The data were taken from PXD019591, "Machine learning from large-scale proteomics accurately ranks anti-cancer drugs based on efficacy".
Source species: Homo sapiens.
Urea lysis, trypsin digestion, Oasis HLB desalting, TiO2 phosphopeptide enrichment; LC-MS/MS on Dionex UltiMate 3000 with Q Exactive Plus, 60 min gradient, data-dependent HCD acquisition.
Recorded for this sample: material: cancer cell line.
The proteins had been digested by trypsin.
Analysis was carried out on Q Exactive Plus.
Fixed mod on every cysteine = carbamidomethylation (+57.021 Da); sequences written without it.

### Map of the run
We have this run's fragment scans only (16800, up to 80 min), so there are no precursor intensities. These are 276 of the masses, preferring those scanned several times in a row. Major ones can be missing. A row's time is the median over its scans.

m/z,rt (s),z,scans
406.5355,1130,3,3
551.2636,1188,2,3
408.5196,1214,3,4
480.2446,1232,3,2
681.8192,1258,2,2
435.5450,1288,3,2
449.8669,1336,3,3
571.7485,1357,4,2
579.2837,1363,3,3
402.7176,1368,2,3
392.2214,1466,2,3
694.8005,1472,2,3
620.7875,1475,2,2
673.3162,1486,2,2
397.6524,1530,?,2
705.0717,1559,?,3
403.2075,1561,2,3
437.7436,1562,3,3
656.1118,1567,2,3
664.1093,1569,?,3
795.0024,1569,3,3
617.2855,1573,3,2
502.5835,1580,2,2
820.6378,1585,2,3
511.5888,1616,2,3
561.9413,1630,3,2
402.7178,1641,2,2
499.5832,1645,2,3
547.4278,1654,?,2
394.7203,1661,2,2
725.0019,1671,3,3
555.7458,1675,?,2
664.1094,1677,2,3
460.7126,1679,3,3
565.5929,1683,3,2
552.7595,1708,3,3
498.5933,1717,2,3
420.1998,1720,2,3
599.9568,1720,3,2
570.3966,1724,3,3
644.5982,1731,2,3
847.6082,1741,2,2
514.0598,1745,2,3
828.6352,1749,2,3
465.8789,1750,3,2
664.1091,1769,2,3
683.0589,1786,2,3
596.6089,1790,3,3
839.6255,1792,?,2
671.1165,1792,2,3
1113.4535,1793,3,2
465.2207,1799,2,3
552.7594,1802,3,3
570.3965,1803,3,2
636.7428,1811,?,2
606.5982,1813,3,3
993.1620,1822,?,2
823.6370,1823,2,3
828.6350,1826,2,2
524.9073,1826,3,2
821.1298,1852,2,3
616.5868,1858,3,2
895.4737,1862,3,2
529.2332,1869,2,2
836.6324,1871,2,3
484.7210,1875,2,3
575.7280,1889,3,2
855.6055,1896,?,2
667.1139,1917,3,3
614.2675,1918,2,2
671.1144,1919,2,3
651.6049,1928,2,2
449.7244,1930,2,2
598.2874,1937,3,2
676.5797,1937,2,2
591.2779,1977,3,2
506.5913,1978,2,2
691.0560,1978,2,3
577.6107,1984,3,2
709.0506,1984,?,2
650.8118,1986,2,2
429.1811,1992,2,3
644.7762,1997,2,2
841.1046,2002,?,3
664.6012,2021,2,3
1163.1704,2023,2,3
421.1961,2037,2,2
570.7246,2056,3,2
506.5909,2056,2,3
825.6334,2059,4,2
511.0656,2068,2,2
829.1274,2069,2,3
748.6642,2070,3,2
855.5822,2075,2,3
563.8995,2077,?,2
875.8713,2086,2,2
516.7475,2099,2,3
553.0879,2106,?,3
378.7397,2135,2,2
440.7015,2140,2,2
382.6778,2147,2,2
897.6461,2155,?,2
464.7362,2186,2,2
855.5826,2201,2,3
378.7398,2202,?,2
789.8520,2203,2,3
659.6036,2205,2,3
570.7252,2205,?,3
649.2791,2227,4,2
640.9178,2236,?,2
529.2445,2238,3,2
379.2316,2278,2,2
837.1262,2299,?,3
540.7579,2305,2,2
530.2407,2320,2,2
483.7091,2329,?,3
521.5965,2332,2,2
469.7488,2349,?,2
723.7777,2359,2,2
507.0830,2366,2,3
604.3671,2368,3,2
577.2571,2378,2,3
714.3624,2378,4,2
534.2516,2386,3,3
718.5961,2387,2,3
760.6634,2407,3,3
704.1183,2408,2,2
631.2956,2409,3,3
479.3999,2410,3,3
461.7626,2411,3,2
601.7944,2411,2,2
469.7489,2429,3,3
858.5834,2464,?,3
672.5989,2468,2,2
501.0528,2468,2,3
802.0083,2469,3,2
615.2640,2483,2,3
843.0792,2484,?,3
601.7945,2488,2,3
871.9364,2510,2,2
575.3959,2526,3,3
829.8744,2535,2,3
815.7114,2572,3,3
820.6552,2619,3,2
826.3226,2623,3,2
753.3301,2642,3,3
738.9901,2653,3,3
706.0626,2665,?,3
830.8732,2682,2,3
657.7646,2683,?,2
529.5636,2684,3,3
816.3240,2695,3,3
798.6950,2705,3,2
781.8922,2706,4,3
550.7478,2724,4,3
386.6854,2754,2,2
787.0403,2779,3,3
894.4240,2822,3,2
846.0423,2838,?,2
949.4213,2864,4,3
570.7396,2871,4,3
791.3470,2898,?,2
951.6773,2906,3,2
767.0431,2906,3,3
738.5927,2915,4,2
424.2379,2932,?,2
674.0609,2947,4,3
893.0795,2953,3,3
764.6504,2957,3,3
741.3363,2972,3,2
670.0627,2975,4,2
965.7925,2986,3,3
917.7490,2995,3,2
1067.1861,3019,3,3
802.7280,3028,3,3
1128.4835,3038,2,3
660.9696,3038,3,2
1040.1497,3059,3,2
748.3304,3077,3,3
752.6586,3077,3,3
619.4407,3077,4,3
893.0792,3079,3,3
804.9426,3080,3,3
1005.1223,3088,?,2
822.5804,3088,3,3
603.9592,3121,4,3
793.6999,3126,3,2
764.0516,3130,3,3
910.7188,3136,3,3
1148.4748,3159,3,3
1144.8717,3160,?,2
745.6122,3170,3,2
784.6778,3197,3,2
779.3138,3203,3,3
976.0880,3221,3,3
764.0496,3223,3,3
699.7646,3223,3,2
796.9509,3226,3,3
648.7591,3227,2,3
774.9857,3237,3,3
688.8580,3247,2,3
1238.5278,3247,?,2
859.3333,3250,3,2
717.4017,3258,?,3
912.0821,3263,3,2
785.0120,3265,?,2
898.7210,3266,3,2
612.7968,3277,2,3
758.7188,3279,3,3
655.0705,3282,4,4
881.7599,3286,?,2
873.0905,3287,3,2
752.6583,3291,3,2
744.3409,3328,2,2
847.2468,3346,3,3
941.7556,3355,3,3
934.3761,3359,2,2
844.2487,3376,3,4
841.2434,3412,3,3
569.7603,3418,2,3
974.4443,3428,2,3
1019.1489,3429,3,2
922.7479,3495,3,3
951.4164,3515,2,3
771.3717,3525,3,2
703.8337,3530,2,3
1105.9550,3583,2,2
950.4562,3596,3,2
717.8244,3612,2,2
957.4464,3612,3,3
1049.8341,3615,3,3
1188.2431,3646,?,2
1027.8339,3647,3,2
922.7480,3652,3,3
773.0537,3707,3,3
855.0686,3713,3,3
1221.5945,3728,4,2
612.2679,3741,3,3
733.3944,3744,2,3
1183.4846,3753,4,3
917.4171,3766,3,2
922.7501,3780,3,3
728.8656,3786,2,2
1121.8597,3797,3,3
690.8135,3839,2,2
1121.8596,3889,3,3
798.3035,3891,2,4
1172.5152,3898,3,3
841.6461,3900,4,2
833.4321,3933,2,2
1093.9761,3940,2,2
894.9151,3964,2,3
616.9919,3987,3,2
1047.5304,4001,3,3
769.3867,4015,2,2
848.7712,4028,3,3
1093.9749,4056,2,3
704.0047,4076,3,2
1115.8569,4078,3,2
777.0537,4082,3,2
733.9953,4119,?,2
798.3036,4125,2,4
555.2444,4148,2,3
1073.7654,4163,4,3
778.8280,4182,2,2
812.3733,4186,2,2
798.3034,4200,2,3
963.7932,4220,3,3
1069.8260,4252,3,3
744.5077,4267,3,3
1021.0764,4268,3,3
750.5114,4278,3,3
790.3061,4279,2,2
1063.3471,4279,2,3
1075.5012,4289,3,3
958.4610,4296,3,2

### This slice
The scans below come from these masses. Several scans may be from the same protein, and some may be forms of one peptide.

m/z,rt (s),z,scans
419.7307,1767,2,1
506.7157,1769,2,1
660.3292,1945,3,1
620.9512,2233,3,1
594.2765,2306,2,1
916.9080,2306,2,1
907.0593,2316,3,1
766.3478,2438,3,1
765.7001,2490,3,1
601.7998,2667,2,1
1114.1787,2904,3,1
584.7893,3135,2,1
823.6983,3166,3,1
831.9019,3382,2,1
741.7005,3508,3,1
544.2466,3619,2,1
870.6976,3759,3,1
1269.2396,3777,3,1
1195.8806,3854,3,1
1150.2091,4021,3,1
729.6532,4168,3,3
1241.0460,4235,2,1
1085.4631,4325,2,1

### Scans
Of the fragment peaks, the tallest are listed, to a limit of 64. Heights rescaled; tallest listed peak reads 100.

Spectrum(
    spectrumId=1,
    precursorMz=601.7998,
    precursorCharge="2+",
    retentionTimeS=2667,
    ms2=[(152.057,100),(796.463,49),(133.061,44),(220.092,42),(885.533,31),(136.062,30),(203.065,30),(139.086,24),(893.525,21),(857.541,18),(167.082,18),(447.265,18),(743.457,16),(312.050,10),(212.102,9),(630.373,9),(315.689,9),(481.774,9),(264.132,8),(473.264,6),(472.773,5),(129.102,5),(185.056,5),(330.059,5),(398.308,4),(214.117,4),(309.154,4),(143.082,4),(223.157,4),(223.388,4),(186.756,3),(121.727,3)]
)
Candidates:
  AAS(+79.97)PPRPLLSN - near certain
Source protein: Anillin (ANLN, Q9NQW6)
Annotated peaks: y7 796.46, y1 133.06, y2 220.09, b9-H3PO4 885.53, y2-NH3 203.07, y8 893.53, y8 2+ 447.27, b3-H3PO4 212.10, y9-H3PO4 2+ 481.77, b4-H3PO4 309.15, b2 143.08

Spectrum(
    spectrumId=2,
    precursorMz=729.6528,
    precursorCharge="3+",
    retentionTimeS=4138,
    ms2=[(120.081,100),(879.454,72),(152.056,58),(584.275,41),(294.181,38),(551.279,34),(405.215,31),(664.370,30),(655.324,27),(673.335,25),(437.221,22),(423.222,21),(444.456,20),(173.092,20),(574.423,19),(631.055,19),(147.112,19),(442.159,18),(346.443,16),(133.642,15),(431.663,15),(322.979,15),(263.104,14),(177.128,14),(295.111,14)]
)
Candidates:
  ATS(+79.97)NVFAM(+15.99)FDQSQIQEFK - very likely
  AT(+79.97)SNVFAM(+15.99)FDQSQIQEFK - long shot
Source protein: Myosin regulatory light chain 12A (MYL12A, P19105) (or a close relative)
Annotated peaks under the best match: immonium F 120.08, y7 879.45, y2 294.18, y4 551.28, y3-H2O 405.22, y5 664.37, b7-H3PO4 673.34, y3 423.22, b2 173.09, y1 147.11, FD internal 263.10, M(+15.99)F internal 295.11

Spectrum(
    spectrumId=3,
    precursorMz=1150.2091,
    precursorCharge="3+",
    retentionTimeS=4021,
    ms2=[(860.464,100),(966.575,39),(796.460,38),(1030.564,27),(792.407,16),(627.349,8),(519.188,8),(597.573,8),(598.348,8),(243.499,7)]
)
Candidates:
  SCSPSPVS(+79.97)PQVQPQAADTISDSVAVPASLLGM(+15.99)R - long shot
  SCSPSPVSPQVQPQAADTIS(+79.97)DSVAVPASLLGM(+15.99)R - long shot
  SCSPSPVSPQVQPQAADTISDS(+79.97)VAVPASLLGM(+15.99)R - long shot
Source protein: Anillin (ANLN, Q9NQW6), if the peptide is right
Annotated peaks under the best match: y8 860.46, y10-CH4SO 966.58, y10 1030.56, b5 519.19

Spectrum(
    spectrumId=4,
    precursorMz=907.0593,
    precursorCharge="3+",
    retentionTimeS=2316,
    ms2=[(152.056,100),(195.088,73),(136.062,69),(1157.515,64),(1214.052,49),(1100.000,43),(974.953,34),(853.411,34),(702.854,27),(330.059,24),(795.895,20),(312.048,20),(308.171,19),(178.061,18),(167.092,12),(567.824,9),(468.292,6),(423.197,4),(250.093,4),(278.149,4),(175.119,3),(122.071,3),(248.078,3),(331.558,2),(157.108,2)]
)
Candidates:
  GHIDSYGADDS(+79.97)EEEGAGPVERPPVR - very likely
Source protein: E3 ubiquitin-protein ligase Praja-1 (PJA1, Q8NG27)
Annotated peaks: b2 195.09, y22-H3PO4 2+ 1157.52, y23-H3PO4 2+ 1214.05, y21-H3PO4 2+ 1100.00, y19-H3PO4 2+ 974.95, y16-H3PO4 2+ 853.41, y15-H3PO4 2+ 795.90, b3 308.17, a2 167.09, y11 2+ 567.82, y4 468.29, b4 423.20, y1 175.12, y1-H2O 157.11

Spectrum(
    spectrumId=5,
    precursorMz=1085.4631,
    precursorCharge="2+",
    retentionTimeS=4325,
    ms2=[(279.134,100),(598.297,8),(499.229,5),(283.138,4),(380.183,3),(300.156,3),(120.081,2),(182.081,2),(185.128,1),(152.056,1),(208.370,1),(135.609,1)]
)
Candidates:
  LADFGSASMAS(+79.97)PANSFVGTPY - toss-up
  LADFGSASMASPANS(+79.97)FVGTPY - long shot
  LADFGSAS(+79.97)MASPANSFVGTPY - long shot
  LADFGS(+79.97)ASMASPANSFVGTPY - long shot
Source protein: Serine/threonine-protein kinase TAO1 (TAOK1, Q7L7X3) (or a close relative)
Annotated peaks under the best match: y2 279.13, PAN internal 283.14, y3 380.18, b3 300.16, immonium F 120.08, y1 182.08, b2 185.13

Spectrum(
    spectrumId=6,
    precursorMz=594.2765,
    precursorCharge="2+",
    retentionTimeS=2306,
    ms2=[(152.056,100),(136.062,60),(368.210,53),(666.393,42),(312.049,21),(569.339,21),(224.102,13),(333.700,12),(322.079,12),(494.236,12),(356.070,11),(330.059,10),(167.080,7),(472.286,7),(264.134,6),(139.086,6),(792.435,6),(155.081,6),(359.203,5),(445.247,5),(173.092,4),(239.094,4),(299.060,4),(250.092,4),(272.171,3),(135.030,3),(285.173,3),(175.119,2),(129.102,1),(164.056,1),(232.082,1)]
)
Candidates:
  EAPGS(+79.97)PPLSPR - near certain
Source protein: B-cell CLL/lymphoma 9-like protein (BCL9L, Q86UU0)
Annotated peaks: y7-H3PO4 2+ 368.21, y6 666.39, y5 569.34, y6 2+ 333.70, PGS(+79.97) internal 322.08, y9 2+ 494.24, y4 472.29, y8-H3PO4 792.44, y3 359.20, y9-H3PO4 2+ 445.25, a2 173.09, y2 272.17, y5 2+ 285.17, y1 175.12

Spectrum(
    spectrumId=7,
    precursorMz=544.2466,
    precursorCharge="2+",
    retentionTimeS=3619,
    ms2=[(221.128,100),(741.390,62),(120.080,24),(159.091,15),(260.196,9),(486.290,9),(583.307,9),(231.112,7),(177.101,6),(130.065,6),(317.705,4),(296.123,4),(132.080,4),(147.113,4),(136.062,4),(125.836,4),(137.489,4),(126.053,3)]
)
Candidates:
  TFWS(+79.97)PELK - very likely
  T(+79.97)FWSPELK - long shot
Source protein: ELKS/Rab6-interacting/CAST family member 1 (ERC1, Q8IUD2) (or a close relative)
Annotated peaks under the best match: a2 221.13, y6-H3PO4 741.39, immonium F 120.08, immonium W 159.09, y2 260.20, y4 486.29, b2-H2O 231.11, y1 147.11

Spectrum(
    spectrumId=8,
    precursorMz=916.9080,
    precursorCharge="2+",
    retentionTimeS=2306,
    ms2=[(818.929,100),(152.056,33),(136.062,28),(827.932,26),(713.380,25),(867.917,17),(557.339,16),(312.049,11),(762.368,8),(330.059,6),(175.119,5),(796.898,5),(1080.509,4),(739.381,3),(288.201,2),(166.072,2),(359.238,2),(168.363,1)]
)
Candidates:
  AAS(+79.97)PYSQRPAS(+79.97)PTAIR - likely
  AAS(+79.97)PYS(+79.97)QRPASPTAIR - long shot
Source protein: Plakophilin-4 (PKP4, Q99569)
Annotated peaks under the best match: y13-H3PO4 2+ 713.38, precursor-H3PO4 2+ 867.92, y5 557.34, y13 2+ 762.37, y1 175.12, y2 288.20, y3 359.24

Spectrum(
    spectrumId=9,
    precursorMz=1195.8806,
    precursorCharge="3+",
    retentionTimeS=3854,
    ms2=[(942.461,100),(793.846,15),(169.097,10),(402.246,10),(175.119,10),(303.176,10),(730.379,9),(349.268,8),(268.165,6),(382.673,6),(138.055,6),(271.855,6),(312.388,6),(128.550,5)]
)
Candidates:
  GPS(+79.97)PLVTMTPAVPAVTPVDEESSDGEPDQEAVQR - long shot
  GPSPLVTMT(+79.97)PAVPAVTPVDEESSDGEPDQEAVQR - long shot
  GPSPLVTMTPAVPAVT(+79.97)PVDEESSDGEPDQEAVQR - long shot
  GPSPLVTMTPAVPAVTPVDEESS(+79.97)DGEPDQEAVQR - long shot
Source protein: a variant or close relative of Serine/threonine-protein kinase SIK3 (SIK3, Q9Y2K2), if the peptide is right
Annotated peaks under the best match: y8 942.46, PA internal 169.10, y3 402.25, y1 175.12, y2 303.18, y6 730.38, PAV internal 268.17

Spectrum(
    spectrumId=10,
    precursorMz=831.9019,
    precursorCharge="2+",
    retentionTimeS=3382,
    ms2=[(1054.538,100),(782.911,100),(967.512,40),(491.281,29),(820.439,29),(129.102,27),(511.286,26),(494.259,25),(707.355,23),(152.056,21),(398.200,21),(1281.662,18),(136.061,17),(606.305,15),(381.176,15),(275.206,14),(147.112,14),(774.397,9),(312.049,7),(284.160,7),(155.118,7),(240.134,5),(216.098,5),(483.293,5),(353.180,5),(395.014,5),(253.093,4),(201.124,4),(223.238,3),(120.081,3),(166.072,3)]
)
Candidates:
  SLT(+79.97)NLSFLTDSEKK - very likely
  S(+79.97)LTNLSFLTDSEKK - long shot
Source protein: Neuron navigator 1 (NAV1, Q8NEY1)
Annotated peaks under the best match: y9 1054.54, precursor-H3PO4 2+ 782.91, y8 967.51, y4 491.28, y7 820.44, y1-H2O 129.10, b5-H3PO4 511.29, y6 707.36, b4-H3PO4 398.20, y11 1281.66, y5 606.31, y2 275.21, y1 147.11, b3-H3PO4 284.16, b2 201.12, immonium F 120.08

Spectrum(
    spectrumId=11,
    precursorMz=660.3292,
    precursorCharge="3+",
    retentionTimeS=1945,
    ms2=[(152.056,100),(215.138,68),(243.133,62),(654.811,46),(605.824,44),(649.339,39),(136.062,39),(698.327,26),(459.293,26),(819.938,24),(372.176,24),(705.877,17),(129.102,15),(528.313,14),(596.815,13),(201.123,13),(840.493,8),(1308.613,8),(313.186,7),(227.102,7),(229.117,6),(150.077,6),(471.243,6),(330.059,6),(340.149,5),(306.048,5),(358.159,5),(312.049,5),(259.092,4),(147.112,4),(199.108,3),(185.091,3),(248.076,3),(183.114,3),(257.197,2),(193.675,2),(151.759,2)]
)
Candidates:
  IEEVLSPEGSPSKS(+79.97)PSKK - very likely
Source protein: Gamma-adducin (ADD3, Q9UEY8)
Annotated peaks: a2 215.14, b2 243.13, y12 2+ 654.81, y12-H3PO4 2+ 605.82, y13-H3PO4 2+ 649.34, y13 2+ 698.33, y4 459.29, y16-H3PO4 2+ 819.94, b3 372.18, y14-H3PO4 2+ 705.88, y1-H2O 129.10, y5-H3PO4 528.31, LS internal 201.12, y8-H3PO4 840.49, y12 1308.61, PSK internal 313.19, PE internal 227.10, EV internal 229.12, b4 471.24, EEV-H2O internal 340.15, EEV internal 358.16, EE internal 259.09, y1 147.11, PE-CO internal 199.11, SP internal 185.09, LS-H2O internal 183.11, y2-H2O 257.20

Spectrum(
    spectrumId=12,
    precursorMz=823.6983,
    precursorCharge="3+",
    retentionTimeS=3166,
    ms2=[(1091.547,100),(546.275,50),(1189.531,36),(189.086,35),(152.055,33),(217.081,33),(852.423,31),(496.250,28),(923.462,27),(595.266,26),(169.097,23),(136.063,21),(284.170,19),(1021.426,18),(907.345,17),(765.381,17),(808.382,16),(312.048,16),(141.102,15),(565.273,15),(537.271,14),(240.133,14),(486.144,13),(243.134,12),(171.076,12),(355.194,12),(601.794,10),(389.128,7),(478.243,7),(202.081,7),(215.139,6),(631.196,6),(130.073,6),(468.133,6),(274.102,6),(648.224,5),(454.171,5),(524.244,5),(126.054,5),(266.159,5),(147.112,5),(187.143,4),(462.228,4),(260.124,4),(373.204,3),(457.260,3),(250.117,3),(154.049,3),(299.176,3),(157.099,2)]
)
Candidates:
  SEGDNYSATLLEPAASSLS(+79.97)PDHK - near certain
Source protein: PALM2-AKAP2 fusion protein (PALM2AKAP2, Q9Y2D5)
Annotated peaks: y11-H3PO4 1091.55, y11-H3PO4 2+ 546.28, y11 1189.53, a2 189.09, b2 217.08, y8-H3PO4 852.42, y4 496.25, y9-H3PO4 923.46, y11 2+ 595.27, PA internal 169.10, y2 284.17, y9 1021.43, b9-H2O 907.35, y7-H3PO4 765.38, PA-CO internal 141.10, y5-H3PO4 565.27, PAA internal 240.13, b5-NH3 486.14, LE internal 243.13, b4 389.13, y4-H2O 478.24, TL internal 215.14, b3 274.10, b6-H2O 648.22, y2-H2O 266.16, y1 147.11, TL-CO internal 187.14, y9-H3PO4 2+ 462.23, SAT internal 260.12

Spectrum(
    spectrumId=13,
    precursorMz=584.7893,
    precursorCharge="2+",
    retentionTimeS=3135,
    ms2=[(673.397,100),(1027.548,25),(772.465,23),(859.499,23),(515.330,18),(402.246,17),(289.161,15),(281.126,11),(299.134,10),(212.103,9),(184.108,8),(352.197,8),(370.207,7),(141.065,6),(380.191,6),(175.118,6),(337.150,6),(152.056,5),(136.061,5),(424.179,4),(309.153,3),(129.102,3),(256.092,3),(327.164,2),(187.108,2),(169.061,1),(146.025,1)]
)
Candidates:
  AS(+79.97)ASVSALIGGR - near certain
Source protein: Isoform Crk-I of Adapter molecule crk (CRK, P46108-2)
Annotated peaks: y7 673.40, y8 772.47, y9 859.50, y5 515.33, y4 402.25, y3 289.16, b4-H3PO4 299.13, b3-H3PO4 212.10, b2-H3PO4 141.07, y1 175.12, SV internal 187.11

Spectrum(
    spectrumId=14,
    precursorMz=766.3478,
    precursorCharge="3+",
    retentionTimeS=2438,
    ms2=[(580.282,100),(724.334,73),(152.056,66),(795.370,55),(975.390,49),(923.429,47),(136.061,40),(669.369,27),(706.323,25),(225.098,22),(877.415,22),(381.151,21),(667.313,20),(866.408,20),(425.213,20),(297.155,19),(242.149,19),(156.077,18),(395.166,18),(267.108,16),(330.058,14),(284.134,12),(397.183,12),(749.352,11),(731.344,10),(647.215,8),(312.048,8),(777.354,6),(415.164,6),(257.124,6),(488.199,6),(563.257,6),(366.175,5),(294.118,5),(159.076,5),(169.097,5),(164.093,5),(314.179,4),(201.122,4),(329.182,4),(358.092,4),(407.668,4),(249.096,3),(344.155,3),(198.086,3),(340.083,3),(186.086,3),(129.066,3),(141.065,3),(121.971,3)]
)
Candidates:
  SHSS(+79.97)PASLQLGTGAGAAGSPAQQH - toss-up
  SHS(+79.97)SPASLQLGTGAGAAGSPAQQH - toss-up
Source protein: WW domain-containing transcription regulator protein 1 (WWTR1, Q9GZV5)
Annotated peaks under the best match: y5 580.28, y7 724.33, y8 795.37, b9 975.39, y10 923.43, y7-H2O 706.32, b2 225.10, b9-H3PO4 877.42, b4-H3PO4 381.15, y6 667.31, y9 866.41, PAQQ internal 425.21, PAQ internal 297.16, LQ internal 242.15, y1 156.08, y3-NH3 395.17, y2-NH3 267.11, y2 284.13, b8-H3PO4 749.35, b6 647.22, y8-H2O 777.35, b8-H2O 2+ 415.16, QQ internal 257.12, b9 2+ 488.20, y5-NH3 563.26, b3-H2O 294.12, AS internal 159.08, PA internal 169.10, SL internal 201.12, SLQ internal 329.18, y3-NH3 2+ 198.09, GAG internal 186.09, GA internal 129.07, AS-H2O internal 141.07

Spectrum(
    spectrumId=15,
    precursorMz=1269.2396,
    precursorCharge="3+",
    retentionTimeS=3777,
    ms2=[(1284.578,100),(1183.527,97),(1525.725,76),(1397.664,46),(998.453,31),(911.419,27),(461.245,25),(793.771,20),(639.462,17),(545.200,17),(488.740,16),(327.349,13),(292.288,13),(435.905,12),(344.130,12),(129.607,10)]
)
Candidates:
  STST(+79.97)PNVHM(+15.99)VSTTAPMDSNLIQLTGQSFSTDAAGSR - long shot
  S(+79.97)TSTPNVHM(+15.99)VSTTAPMDSNLIQLTGQSFSTDAAGSR - long shot
  STS(+79.97)TPNVHM(+15.99)VSTTAPMDSNLIQLTGQSFSTDAAGSR - long shot
  STSTPNVHM(+15.99)VS(+79.97)TTAPMDSNLIQLTGQSFSTDAAGSR - long shot
Source protein: Serine/threonine-protein kinase A-Raf (ARAF, P10398), if the peptide is right
Annotated peaks under the best match: y13 1284.58, y12 1183.53, y15 1525.73, y14 1397.66, y10 998.45, y9 911.42, y5 461.25, PMDSN internal 545.20

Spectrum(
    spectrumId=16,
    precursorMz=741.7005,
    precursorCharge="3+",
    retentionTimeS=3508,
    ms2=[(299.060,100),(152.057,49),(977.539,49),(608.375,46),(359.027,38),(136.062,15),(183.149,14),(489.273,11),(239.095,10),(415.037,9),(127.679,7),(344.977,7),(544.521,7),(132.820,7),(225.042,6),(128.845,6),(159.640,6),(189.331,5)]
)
Candidates:
  S(+79.97)PQTPSQMVPLPSANPPGPLK - long shot
  SPQT(+79.97)PSQMVPLPSANPPGPLK - long shot
  SPQTPS(+79.97)QMVPLPSANPPGPLK - long shot
Source protein: B-cell CLL/lymphoma 9-like protein (BCL9L, Q86UU0), if the peptide is right
Annotated peaks under the best match: y10 977.54, y6 608.38, y10 2+ 489.27

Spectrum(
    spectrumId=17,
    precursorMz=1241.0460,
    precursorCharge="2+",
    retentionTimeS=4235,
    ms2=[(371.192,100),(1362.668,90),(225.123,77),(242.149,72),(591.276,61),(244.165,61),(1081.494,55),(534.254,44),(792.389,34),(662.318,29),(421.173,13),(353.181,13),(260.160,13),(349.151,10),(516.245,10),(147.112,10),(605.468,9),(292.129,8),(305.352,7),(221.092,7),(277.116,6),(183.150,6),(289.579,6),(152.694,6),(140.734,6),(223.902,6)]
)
Candidates:
  (+42.01)-SLQYGAEETPLAGS(+79.97)YGAADSFPK - very likely
  (+42.01)-SLQYGAEETPLAGSYGAADS(+79.97)FPK - long shot
Source protein: Ras-related GTP-binding protein C (RRAGC, Q9HB90)
Annotated peaks under the best match: b3 371.19, y14-H3PO4 1362.67, b2-H2O 225.12, LQ internal 242.15, b5 591.28, y2 244.17, y11-H3PO4 1081.49, b4 534.25, y8 792.39, b6 662.32, YGAE internal 421.17, b3-H2O 353.18, QYG internal 349.15, b4-H2O 516.25, y1 147.11, QY internal 292.13, YG internal 221.09

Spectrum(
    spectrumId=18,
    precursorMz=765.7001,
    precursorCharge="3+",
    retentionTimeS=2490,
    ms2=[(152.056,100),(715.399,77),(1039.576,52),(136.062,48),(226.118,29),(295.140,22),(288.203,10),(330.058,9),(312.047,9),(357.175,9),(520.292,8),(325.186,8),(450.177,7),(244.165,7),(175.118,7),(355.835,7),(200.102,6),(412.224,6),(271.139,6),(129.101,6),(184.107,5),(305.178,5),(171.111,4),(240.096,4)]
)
Candidates:
  STSVSSQAAQAAS(+79.97)PQVPATTTPK - long shot
  S(+79.97)TSVSSQAAQAASPQVPATTTPK - long shot
  STS(+79.97)VSSQAAQAASPQVPATTTPK - long shot
  STSVS(+79.97)SQAAQAASPQVPATTTPK - long shot
Source protein: Dystonin (DST, Q03001), if the peptide is right
Annotated peaks under the best match: y7 715.40, y10 1039.58, b4-H2O 357.18, y10 2+ 520.29, PQV internal 325.19, y2 244.17, QAA internal 271.14, y1-H2O 129.10

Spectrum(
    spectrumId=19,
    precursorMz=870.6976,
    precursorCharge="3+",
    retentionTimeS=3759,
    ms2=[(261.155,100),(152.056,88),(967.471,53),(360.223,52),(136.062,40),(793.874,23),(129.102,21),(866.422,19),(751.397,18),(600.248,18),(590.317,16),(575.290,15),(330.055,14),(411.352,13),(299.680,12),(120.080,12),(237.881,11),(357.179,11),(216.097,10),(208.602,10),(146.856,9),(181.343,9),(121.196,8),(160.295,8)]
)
Candidates:
  ECTNILEGDESDS(+79.97)LTDYDIVGGK - toss-up
  ECT(+79.97)NILEGDESDSLTDYDIVGGK - long shot
  ECTNILEGDES(+79.97)DSLTDYDIVGGK - long shot
Source protein: Dystonin (DST, Q03001)
Annotated peaks under the best match: y3 261.16, y9 967.47, y4 360.22, y1-H2O 129.10, y8 866.42, y7 751.40, b5-H2O 600.25, y11-H3PO4 2+ 575.29, TN internal 216.10

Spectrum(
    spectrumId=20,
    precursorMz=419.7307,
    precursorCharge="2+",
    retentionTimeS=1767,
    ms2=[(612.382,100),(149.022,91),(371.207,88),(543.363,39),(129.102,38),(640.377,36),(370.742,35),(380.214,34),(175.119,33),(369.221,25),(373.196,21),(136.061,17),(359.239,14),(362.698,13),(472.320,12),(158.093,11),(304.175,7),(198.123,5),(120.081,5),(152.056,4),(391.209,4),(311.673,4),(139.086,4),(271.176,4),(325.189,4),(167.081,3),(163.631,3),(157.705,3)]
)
Candidates:
  KS(+79.97)ALALR - near certain
Source protein: PALM2-AKAP2 fusion protein (PALM2AKAP2, Q9Y2D5)
Annotated peaks: y6-H3PO4 612.38, y5 543.36, precursor-H3PO4 2+ 370.74, y1 175.12, y3 359.24, y4 472.32, y1-NH3 158.09, b2-H3PO4 198.12, y2-NH3 271.18

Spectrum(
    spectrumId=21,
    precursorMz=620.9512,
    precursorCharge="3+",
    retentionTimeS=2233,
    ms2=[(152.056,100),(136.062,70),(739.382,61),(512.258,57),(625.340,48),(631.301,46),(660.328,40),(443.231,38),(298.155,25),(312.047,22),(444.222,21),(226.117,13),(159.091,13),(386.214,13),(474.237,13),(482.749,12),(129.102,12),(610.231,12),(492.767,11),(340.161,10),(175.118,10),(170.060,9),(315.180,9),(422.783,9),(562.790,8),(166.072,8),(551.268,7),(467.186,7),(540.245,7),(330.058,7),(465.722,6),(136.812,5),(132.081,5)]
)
Candidates:
  WKEPGSGGPQNLS(+79.97)GPGGR - near certain
Source protein: Nonsense-mediated mRNA decay factor SMG9 (SMG9, Q9H0W8)
Annotated peaks: y8-H3PO4 739.38, y6-H3PO4 512.26, y7-H3PO4 625.34, y15-H3PO4 2+ 660.33, y5 443.23, b2-NH3 298.16, b3 444.22, PQ internal 226.12, immonium W 159.09, y4 386.21, y10-H3PO4 2+ 482.75, y6 610.23, PQN internal 340.16, y1 175.12, b2 315.18

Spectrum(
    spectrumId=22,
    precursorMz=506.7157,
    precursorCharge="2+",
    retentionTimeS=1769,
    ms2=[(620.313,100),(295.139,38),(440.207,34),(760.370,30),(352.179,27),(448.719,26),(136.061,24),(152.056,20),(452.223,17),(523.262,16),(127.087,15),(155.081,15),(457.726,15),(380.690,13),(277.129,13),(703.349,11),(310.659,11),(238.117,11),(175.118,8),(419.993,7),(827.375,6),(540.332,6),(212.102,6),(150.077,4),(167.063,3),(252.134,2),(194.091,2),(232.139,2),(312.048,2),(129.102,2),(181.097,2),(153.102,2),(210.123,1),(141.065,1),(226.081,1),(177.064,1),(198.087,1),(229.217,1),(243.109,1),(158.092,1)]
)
Candidates:
  GPGT(+79.97)PAGYGR - near certain
Source protein: Splicing factor, proline- and glutamine-rich (SFPQ, P23246)
Annotated peaks: y6 620.31, b4-H3PO4 295.14, y8-H3PO4 760.37, y7-H3PO4 2+ 352.18, y4 452.22, y5 523.26, a2 127.09, b2 155.08, precursor-H3PO4 2+ 457.73, y8-H3PO4 2+ 380.69, y7-H3PO4 703.35, y6 2+ 310.66, y1 175.12, b3 212.10, b3-H2O 194.09, y2 232.14, y1-NH3 158.09

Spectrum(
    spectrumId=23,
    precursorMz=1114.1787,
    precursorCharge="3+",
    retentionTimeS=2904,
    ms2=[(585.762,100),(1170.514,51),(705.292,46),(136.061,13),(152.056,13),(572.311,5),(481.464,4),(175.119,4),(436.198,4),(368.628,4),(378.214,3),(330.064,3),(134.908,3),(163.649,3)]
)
Candidates:
  TLSGGRPGAGPELELGTAGS(+79.97)PGGAPPEAAPGDCTR - toss-up
  TLSGGRPGAGPELELGT(+79.97)AGSPGGAPPEAAPGDCTR - long shot
Source protein: Ras and Rab interactor 2 (RIN2, Q8WYP3), if the peptide is right
Annotated peaks under the best match: y11 2+ 585.76, y11 1170.51, y6 705.29, b6 572.31, y1 175.12, y3 436.20

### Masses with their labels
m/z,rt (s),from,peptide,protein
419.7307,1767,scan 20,KS(+79.97)ALALR,PALM2AKAP2
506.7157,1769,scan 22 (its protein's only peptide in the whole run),GPGT(+79.97)PAGYGR,SFPQ (rests on one peptide)
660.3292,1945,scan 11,IEEVLSPEGSPSKS(+79.97)PSKK,ADD3
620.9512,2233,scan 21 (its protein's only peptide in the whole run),WKEPGSGGPQNLS(+79.97)GPGGR,SMG9 (rests on one peptide)
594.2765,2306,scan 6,EAPGS(+79.97)PPLSPR,BCL9L
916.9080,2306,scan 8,AAS(+79.97)PYSQRPAS(+79.97)PTAIR (site uncertain),PKP4
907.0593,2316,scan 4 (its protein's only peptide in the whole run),GHIDSYGADDS(+79.97)EEEGAGPVERPPVR,PJA1 (rests on one peptide)
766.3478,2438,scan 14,SHSS(+79.97)PASLQLGTGAGAAGSPAQQH (site uncertain),WWTR1
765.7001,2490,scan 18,STSVSSQAAQAAS(+79.97)PQVPATTTPK (only a guess),"DST, if the peptide is right"
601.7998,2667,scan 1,AAS(+79.97)PPRPLLSN,ANLN
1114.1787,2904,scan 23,TLSGGRPGAGPELELGTAGS(+79.97)PGGAPPEAAPGDCTR (uncertain),"RIN2, if the peptide is right"
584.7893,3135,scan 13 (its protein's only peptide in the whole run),AS(+79.97)ASVSALIGGR,CRK (rests on one peptide)
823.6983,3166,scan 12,SEGDNYSATLLEPAASSLS(+79.97)PDHK,PALM2AKAP2
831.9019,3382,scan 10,SLT(+79.97)NLSFLTDSEKK (site uncertain),NAV1
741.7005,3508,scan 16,S(+79.97)PQTPSQMVPLPSANPPGPLK (only a guess),"BCL9L, if the peptide is right"
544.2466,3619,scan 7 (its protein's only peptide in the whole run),TFWS(+79.97)PELK (site uncertain),ERC1 (or a close relative) (rests on one peptide)
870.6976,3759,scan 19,ECTNILEGDESDS(+79.97)LTDYDIVGGK (site uncertain),DST
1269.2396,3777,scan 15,STST(+79.97)PNVHM(+15.99)VSTTAPMDSNLIQLTGQSFSTDAAGSR (only a guess),"ARAF, if the peptide is right"
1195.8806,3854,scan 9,GPS(+79.97)PLVTMTPAVPAVTPVDEESSDGEPDQEAVQR (only a guess),"a variant or close relative of SIK3, if the peptide is right"
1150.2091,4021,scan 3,SCSPSPVS(+79.97)PQVQPQAADTISDSVAVPASLLGM(+15.99)R (only a guess),"ANLN, if the peptide is right"
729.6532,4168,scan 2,ATS(+79.97)NVFAM(+15.99)FDQSQIQEFK (site uncertain),MYL12A (or a close relative)
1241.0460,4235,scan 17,(+42.01)-SLQYGAEETPLAGS(+79.97)YGAADSFPK (site uncertain),RRAGC
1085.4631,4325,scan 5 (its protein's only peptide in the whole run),LADFGSASMAS(+79.97)PANSFVGTPY (site uncertain),TAOK1 (or a close relative) (rests on one peptide)

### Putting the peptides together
- Scans 12 and 20: 2 peptides of PALM2-AKAP2 fusion protein (PALM2AKAP2, Q9Y2D5). These scans cover residues 208-230 and 1082-1088 of its 1103 residues.